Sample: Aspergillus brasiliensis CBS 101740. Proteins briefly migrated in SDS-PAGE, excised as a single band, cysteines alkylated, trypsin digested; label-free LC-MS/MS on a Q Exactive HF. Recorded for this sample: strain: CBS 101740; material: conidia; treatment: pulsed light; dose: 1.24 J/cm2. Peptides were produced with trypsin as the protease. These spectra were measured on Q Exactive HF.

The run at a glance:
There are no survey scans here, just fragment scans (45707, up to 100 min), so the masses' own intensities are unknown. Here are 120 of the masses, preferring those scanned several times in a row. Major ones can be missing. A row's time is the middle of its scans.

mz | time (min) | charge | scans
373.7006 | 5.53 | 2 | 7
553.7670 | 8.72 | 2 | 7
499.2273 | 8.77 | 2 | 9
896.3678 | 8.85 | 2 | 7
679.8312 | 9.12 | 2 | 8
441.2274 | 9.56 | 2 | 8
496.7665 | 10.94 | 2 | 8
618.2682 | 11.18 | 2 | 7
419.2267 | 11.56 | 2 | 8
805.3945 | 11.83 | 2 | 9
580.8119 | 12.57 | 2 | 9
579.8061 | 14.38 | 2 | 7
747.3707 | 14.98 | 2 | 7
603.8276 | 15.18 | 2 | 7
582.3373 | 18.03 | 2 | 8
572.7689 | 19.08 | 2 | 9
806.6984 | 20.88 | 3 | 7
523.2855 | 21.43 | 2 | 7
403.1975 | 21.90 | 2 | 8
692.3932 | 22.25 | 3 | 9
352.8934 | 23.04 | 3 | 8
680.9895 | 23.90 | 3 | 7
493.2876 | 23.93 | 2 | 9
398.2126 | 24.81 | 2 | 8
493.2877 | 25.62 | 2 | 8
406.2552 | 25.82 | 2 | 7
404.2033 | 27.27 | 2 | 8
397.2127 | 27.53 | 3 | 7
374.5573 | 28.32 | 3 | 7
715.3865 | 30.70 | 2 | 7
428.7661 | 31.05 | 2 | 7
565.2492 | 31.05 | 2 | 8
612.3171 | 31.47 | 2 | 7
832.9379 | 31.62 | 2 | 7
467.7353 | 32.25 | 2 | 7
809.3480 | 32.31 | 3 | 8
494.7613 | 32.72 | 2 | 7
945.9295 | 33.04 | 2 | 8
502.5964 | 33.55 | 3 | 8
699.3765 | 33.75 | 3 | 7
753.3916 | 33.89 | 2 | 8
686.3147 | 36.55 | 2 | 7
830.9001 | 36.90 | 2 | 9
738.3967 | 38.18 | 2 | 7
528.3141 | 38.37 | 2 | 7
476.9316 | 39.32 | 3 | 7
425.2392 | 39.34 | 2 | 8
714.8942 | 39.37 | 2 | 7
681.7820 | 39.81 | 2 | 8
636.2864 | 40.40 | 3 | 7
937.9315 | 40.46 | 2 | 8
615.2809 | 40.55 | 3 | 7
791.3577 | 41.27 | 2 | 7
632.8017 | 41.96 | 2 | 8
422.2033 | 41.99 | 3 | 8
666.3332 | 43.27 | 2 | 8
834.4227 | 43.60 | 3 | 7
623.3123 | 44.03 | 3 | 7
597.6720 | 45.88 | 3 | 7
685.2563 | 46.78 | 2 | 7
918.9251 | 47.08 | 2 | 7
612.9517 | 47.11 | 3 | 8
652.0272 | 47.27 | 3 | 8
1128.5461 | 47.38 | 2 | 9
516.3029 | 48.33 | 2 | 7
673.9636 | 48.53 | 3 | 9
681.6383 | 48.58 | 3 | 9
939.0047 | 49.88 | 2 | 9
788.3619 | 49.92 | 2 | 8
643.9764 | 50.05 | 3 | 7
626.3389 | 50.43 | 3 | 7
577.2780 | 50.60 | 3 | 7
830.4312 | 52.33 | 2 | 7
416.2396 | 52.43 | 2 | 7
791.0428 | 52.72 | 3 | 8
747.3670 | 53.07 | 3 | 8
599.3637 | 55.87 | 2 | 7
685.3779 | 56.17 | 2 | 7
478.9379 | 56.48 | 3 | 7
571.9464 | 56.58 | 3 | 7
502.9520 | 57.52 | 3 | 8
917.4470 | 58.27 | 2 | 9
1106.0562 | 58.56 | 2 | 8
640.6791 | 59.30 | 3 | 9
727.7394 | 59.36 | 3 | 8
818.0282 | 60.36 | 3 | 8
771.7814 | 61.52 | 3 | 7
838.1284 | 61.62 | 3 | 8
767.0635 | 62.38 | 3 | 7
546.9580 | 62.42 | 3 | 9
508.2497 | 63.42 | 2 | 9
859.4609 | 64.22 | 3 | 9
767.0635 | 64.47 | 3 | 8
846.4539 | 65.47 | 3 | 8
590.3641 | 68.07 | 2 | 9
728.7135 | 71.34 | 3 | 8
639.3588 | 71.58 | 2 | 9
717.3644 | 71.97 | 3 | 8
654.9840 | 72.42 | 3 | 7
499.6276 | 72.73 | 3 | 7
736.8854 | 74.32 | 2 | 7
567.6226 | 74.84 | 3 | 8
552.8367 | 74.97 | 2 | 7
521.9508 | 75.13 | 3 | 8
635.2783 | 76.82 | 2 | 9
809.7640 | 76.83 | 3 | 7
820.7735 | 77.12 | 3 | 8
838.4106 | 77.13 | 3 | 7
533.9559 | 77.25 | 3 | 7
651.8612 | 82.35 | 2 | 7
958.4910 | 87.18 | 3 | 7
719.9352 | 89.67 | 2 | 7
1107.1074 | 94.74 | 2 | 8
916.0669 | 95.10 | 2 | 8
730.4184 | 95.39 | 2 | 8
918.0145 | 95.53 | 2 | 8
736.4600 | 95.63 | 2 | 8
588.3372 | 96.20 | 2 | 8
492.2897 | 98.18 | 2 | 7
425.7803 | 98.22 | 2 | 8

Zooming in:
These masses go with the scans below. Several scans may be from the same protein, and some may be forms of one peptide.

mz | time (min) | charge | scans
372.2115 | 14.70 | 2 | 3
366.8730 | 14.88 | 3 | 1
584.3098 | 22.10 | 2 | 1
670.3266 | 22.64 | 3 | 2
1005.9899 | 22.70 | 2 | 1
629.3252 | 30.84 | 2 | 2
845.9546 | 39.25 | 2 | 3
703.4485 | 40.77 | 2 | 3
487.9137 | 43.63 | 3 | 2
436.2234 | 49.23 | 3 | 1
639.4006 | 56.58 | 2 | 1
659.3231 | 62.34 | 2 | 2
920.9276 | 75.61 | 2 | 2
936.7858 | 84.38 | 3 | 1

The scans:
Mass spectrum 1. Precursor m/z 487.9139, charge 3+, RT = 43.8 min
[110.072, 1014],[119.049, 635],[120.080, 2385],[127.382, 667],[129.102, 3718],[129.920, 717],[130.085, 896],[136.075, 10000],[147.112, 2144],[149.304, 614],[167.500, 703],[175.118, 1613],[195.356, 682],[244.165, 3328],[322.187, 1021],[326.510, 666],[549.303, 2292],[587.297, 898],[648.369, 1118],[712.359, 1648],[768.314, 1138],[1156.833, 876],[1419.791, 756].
Peaks accounted for:
- 129.102: y(1)-H2O
- 130.085: y(1)-NH3
- 136.075: imm. Y
- 147.112: y(1)
- 549.303: y(5)
- 587.297: b(5)
- 648.369: y(6)-CH4SO
- 712.359: y(6)
Possible sequences:
1. KSELEYYAM(ox)LAK: 90%
Source protein: Ribosomal protein eL8/eL30/eS12/Gadd45 domain-containing protein (ASPBRDRAFT_186548, A0A1L9U6N6)

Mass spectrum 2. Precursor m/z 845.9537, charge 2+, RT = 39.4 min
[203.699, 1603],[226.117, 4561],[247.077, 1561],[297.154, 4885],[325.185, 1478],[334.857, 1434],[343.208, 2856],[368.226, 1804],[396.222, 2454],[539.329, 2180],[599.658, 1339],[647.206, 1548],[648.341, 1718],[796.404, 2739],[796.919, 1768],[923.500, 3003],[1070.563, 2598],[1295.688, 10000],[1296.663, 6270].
Peaks accounted for:
- 226.117: int. PQ
- 297.154: int. APQ
- 325.185: b(4)
- 343.208: y(3)
- 368.226: a(5)
- 396.222: b(5)
- 539.329: y(5)
- 648.341: y(12)++
- 796.404: y(16)++
- 923.500: y(9)
- 1070.563: y(10)
- 1295.688: y(12)
Possible sequences:
1. VPGAAPQFGQAQPVPAR: 90%
Source protein: Uncharacterized protein (ASPBRDRAFT_256920, A0A1L9V2R8)

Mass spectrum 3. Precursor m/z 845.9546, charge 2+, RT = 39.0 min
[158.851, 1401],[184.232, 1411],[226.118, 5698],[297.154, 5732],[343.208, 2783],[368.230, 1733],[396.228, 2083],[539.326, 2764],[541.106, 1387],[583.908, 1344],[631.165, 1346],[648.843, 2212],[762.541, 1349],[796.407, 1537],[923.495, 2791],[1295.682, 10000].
The same precursor as scan 2 and at about the same time. The peaks in common include scan 2's b(5), y(3), y(5), y(9), y(12) and y(16)++.
Peaks accounted for:
- 226.118: int. PQ
- 297.154: int. APQ
- 343.208: y(3)
- 368.230: a(5)
- 396.228: b(5)
- 539.326: y(5)
- 796.407: y(16)++
- 923.495: y(9)
- 1295.682: y(12)
Possible sequences:
1. VPGAAPQFGQAQPVPAR: 90%
Source protein: Uncharacterized protein (ASPBRDRAFT_256920, A0A1L9V2R8)

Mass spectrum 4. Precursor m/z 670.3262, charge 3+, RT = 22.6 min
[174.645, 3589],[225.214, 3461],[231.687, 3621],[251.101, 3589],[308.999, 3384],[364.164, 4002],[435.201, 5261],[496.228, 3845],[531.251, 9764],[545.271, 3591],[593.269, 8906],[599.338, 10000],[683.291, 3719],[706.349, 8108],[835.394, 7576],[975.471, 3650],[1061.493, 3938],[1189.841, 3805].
Peaks accounted for:
- 364.164: y(3)
- 435.201: y(4)
- 531.251: b(10)++
- 593.269: y(6)
- 706.349: y(7)
- 835.394: y(8)
- 1061.493: b(10)
Possible sequences:
1. APVHHFSGNNIELGTAC(cam)GK: 90%
Source protein: Ribosomal protein eL8/eL30/eS12/Gadd45 domain-containing protein (ASPBRDRAFT_186548, A0A1L9U6N6)

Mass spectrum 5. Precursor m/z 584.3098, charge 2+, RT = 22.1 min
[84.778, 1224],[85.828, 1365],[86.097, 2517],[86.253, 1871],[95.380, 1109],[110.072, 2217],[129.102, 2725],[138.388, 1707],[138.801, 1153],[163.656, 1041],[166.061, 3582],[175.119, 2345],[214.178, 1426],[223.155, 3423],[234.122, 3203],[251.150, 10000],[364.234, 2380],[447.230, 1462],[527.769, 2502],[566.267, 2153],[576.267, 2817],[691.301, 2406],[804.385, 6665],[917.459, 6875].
Peaks accounted for:
- 86.097: imm. L/I
- 110.072: imm. H
- 175.119: y(1)
- 223.155: a(2)
- 251.150: b(2)
- 364.234: b(3)
- 447.230: y(4)
- 527.769: y(9)++
- 576.267: y(5)
- 691.301: y(6)
- 804.385: y(7)
- 917.459: y(8)
Possible sequences:
1. LHIIDEANSR: 99%
Source protein: Uncharacterized protein (ASPBRDRAFT_256920, A0A1L9V2R8)

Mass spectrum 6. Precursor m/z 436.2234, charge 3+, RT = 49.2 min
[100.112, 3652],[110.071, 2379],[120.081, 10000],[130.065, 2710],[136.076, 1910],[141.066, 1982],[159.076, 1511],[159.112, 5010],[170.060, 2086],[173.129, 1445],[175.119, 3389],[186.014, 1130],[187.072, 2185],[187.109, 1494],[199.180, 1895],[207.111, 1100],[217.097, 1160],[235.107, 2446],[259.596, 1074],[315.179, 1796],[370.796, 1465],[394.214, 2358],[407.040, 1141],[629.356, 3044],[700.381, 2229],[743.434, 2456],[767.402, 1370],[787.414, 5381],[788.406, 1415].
Peaks accounted for:
- 110.071: imm. H
- 120.081: imm. F
- 159.076: a(2)
- 159.112: int. SV-CO
- 175.119: y(1)
- 187.072: b(2)
- 187.109: int. SV
- 207.111: int. FS-CO
- 217.097: int. FS-H2O
- 235.107: int. FS
- 315.179: y(5)++
- 394.214: y(7)++
- 629.356: y(5)
- 700.381: y(6)
- 787.414: y(7)
Possible sequences:
1. ADFSVSAGLHFR: 90%
Source protein: Uncharacterized protein (ASPBRDRAFT_256920, A0A1L9V2R8)

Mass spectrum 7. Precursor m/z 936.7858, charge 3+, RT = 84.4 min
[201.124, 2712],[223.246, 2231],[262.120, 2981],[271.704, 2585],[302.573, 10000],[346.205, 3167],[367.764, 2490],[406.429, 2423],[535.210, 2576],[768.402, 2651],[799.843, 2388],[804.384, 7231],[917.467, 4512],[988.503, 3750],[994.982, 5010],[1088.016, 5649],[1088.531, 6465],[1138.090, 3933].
Peaks accounted for:
- 201.124: int. TV
- 346.205: y(3)
- 535.210: b(5)
- 804.384: y(7)
- 917.467: y(8)
- 988.503: y(9)
- 994.982: y(18)++
- 1088.016: y(19)++
Possible sequences:
1. ASFNDVWETVRGEVETAISQNEAQK: 90%
Source protein: Uncharacterized protein (ASPBRDRAFT_256920, A0A1L9V2R8)

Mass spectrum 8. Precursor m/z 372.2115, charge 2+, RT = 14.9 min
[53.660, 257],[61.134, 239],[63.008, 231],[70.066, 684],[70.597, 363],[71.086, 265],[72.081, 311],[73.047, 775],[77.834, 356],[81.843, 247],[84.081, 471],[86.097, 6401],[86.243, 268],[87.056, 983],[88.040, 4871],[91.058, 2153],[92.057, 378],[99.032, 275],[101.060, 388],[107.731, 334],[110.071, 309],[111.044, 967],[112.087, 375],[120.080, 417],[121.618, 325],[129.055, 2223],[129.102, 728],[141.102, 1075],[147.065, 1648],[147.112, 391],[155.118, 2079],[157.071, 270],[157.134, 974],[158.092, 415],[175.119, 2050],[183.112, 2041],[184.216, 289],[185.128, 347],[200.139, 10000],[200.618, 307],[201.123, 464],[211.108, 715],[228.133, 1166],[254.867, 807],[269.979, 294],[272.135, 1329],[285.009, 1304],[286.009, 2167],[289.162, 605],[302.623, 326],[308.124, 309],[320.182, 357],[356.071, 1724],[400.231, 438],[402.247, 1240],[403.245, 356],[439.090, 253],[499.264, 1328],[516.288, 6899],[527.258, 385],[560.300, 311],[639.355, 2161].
Peaks accounted for:
- 72.081: imm. V
- 86.097: imm. L/I
- 87.056: imm. N
- 112.087: imm. R-NH3
- 158.092: y(1)-NH3
- 175.119: y(1)
- 200.139: a(2)
- 211.108: b(2)-NH3
- 228.133: b(2)
- 272.135: y(3)-NH3
- 289.162: y(3)
- 402.247: y(4)
- 499.264: y(5)-NH3
- 516.288: y(5)
Possible sequences:
1. QVNLGGR: 50%
Source protein: HECT-type E3 ubiquitin transferase (ASPBRDRAFT_63672, A0A1L9UTQ9), if the peptide is right

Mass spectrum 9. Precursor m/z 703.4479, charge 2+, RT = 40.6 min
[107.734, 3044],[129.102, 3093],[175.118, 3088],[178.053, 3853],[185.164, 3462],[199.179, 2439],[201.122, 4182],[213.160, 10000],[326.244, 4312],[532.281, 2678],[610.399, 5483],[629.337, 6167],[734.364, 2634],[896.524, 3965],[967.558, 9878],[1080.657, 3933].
Peaks accounted for:
- 129.102: y(1)-H2O
- 185.164: a(2)
- 213.160: b(2)
- 326.244: b(3)
- 610.399: y(5)
- 896.524: y(8)
- 967.558: y(9)
- 1080.657: y(10)
Possible sequences:
1. LVIIAANTPPLRK: 90%
Source protein: Ribosomal protein eL8/eL30/eS12/Gadd45 domain-containing protein (ASPBRDRAFT_186548, A0A1L9U6N6)

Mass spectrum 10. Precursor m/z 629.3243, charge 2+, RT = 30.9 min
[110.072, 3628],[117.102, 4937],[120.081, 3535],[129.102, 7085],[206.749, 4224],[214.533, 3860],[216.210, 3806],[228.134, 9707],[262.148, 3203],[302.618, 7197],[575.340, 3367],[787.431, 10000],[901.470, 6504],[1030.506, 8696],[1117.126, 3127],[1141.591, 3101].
Peaks accounted for:
- 228.134: b(2)
- 262.148: y(2)
- 575.340: y(5)
- 787.431: y(7)
- 901.470: y(8)
- 1030.506: y(9)
Possible sequences:
1. VQENPDLSISR: 99%
Source protein: Isocitrate lyase (ASPBRDRAFT_31894, A0A1L9UEC2)

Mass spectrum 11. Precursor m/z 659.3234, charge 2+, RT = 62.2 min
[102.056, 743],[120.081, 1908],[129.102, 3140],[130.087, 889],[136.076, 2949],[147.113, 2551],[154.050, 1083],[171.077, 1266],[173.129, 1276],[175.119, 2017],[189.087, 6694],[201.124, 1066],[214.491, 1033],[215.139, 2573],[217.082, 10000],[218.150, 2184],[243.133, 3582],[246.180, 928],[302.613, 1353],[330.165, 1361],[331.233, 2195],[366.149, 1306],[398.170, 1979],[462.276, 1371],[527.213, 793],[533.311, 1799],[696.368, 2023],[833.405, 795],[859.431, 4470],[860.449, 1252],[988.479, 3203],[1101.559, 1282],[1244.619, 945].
Peaks accounted for:
- 102.056: imm. E
- 129.102: y(1)-H2O
- 130.087: y(1)-NH3
- 136.076: imm. Y
- 147.113: y(1)
- 189.087: a(2)
- 201.124: y(2)-NH3
- 215.139: int. EL-CO
- 217.082: b(2)
- 218.150: y(2)
- 243.133: int. EL
- 330.165: b(3)
- 331.233: y(3)
- 366.149: int. YAM
- 398.170: int. YYA
- 462.276: y(4)
- 527.213: int. EYYA
- 533.311: y(5)
- 696.368: y(6)
- 859.431: y(7)
- 988.479: y(8)
- 1101.559: y(9)
Possible sequences:
1. SELEYYAMLAK: 99%
Source protein: Ribosomal protein eL8/eL30/eS12/Gadd45 domain-containing protein (ASPBRDRAFT_186548, A0A1L9U6N6)

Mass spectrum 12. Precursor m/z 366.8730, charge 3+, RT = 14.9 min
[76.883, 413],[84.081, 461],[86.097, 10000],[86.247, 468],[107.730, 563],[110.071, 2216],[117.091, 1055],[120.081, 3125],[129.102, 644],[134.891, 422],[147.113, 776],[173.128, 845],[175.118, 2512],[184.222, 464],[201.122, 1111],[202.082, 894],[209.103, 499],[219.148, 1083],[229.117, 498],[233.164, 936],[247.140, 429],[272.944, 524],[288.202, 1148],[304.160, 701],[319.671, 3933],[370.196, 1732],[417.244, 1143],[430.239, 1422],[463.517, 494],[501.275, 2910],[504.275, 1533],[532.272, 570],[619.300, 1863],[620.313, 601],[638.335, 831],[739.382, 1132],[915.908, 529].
Peaks accounted for:
- 86.097: imm. L/I
- 110.071: imm. H
- 120.081: imm. F
- 173.128: int. VT-CO
- 175.118: y(1)
- 201.122: int. VT
- 209.103: int. HA
- 233.164: a(2)
- 319.671: y(6)++
- 370.196: y(7)++
- 430.239: y(4)
- 501.275: y(5)
- 638.335: y(6)
- 739.382: y(7)
Possible sequences:
1. IFVTHASPAR: 99%
Source protein: Uncharacterized protein (ASPBRDRAFT_256920, A0A1L9V2R8)

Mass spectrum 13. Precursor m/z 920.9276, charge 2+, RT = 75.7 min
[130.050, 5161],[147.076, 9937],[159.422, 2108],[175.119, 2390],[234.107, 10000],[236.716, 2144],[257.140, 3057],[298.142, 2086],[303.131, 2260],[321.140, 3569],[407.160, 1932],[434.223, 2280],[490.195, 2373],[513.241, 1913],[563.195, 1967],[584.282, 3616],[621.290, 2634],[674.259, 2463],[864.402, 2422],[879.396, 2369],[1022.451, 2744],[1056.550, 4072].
Peaks accounted for:
- 130.050: y(1)-NH3
- 147.076: y(1)
- 234.107: y(2)
- 303.131: y(3)-H2O
- 321.140: y(3)
- 407.160: int. STM(ox)A
- 434.223: y(4)
- 490.195: b(5)-H2O
- 621.290: b(6)
- 864.402: y(8)
Possible sequences:
1. TSTM(ox)AILDAGDSDILSSQ: 90%
Source protein: Ribosomal protein eL8/eL30/eS12/Gadd45 domain-containing protein (ASPBRDRAFT_186548, A0A1L9U6N6)

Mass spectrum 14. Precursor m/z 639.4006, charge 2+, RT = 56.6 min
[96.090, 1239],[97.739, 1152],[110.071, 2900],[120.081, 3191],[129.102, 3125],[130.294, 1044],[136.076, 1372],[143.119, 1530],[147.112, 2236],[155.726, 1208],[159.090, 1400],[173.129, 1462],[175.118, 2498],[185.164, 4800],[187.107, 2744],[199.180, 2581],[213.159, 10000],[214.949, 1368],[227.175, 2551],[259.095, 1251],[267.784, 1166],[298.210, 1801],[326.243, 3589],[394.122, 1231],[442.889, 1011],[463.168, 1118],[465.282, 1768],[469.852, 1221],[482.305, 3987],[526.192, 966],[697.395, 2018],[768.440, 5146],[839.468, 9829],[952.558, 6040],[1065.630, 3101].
Against scan 9, the neutral mass is about 128.09 Da lighter. Shared peaks include scan 9's b(2) and b(3). Shifted by that mass: scan 9's y(5) to 482.305 (y(4) here), y(8) to 768.440 (y(7) here), y(9) to 839.468 (y(8) here), y(10) to 952.558 (y(9) here).
Peaks accounted for:
- 175.118: y(1)
- 185.164: a(2)
- 199.180: int. II-CO
- 213.159: b(2)
- 227.175: int. II
- 298.210: int. IIA
- 326.243: b(3)
- 465.282: y(4)-NH3
- 482.305: y(4)
- 697.395: y(6)
- 768.440: y(7)
- 839.468: y(8)
- 952.558: y(9)
- 1065.630: y(10)
Possible sequences:
1. LVIIAANTPPLR: 99%
Source protein: Ribosomal protein eL8/eL30/eS12/Gadd45 domain-containing protein (ASPBRDRAFT_186548, A0A1L9U6N6)

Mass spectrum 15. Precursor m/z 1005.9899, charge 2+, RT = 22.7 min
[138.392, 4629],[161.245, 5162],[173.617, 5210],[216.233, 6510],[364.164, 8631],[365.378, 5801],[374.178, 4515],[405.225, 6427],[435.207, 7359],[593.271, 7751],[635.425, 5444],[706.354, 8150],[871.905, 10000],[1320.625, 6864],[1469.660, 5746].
Peaks accounted for:
- 364.164: y(3)
- 405.225: b(4)
- 435.207: y(4)
- 593.271: y(6)
- 706.354: y(7)
- 1320.625: y(13)
Possible sequences:
1. APVHHFSGNNIELGTAC(cam)GK isolated at M+2: 90%
Source protein: Ribosomal protein eL8/eL30/eS12/Gadd45 domain-containing protein (ASPBRDRAFT_186548, A0A1L9U6N6)

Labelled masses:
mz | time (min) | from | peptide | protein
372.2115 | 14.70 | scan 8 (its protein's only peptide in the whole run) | QVNLGGR (only a guess) | HECT-type E3 ubiquitin transferase (A0A1L9UTQ9), if the peptide is right (rests on one peptide)
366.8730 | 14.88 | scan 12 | IFVTHASPAR | Uncharacterized protein (A0A1L9V2R8)
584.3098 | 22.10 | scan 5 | LHIIDEANSR | Uncharacterized protein (A0A1L9V2R8)
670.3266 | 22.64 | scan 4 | APVHHFSGNNIELGTAC(cam)GK | Ribosomal protein eL8/eL30/eS12/Gadd45 domain-containing protein (A0A1L9U6N6)
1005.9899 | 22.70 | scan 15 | APVHHFSGNNIELGTAC(cam)GK isolated at M+2 | Ribosomal protein eL8/eL30/eS12/Gadd45 domain-containing protein (A0A1L9U6N6)
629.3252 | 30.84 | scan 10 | VQENPDLSISR | Isocitrate lyase (A0A1L9UEC2)
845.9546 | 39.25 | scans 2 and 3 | VPGAAPQFGQAQPVPAR | Uncharacterized protein (A0A1L9V2R8)
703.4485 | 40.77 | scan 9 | LVIIAANTPPLRK | Ribosomal protein eL8/eL30/eS12/Gadd45 domain-containing protein (A0A1L9U6N6)
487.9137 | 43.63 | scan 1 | KSELEYYAM(ox)LAK | Ribosomal protein eL8/eL30/eS12/Gadd45 domain-containing protein (A0A1L9U6N6)
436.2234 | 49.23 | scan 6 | ADFSVSAGLHFR | Uncharacterized protein (A0A1L9V2R8)
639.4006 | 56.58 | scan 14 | LVIIAANTPPLR | Ribosomal protein eL8/eL30/eS12/Gadd45 domain-containing protein (A0A1L9U6N6)
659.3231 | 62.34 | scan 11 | SELEYYAMLAK | Ribosomal protein eL8/eL30/eS12/Gadd45 domain-containing protein (A0A1L9U6N6)
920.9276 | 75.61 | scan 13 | TSTM(ox)AILDAGDSDILSSQ | Ribosomal protein eL8/eL30/eS12/Gadd45 domain-containing protein (A0A1L9U6N6)
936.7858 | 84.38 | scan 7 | ASFNDVWETVRGEVETAISQNEAQK | Uncharacterized protein (A0A1L9V2R8)

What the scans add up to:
- Scans 1, 4, 9, 11, 13, 14 and 15: 6 peptides of Ribosomal protein eL8/eL30/eS12/Gadd45 domain-containing protein (ASPBRDRAFT_186548, A0A1L9U6N6). These scans cover residues 43-85 and 89-106 of its 106 residues.
- Scans 2, 3, 5, 6, 7 and 12: 5 peptides of Uncharacterized protein (ASPBRDRAFT_256920, A0A1L9V2R8). These scans cover residues 176-185, 250-259, 272-283, 309-333 and 441-457 of its 703 residues.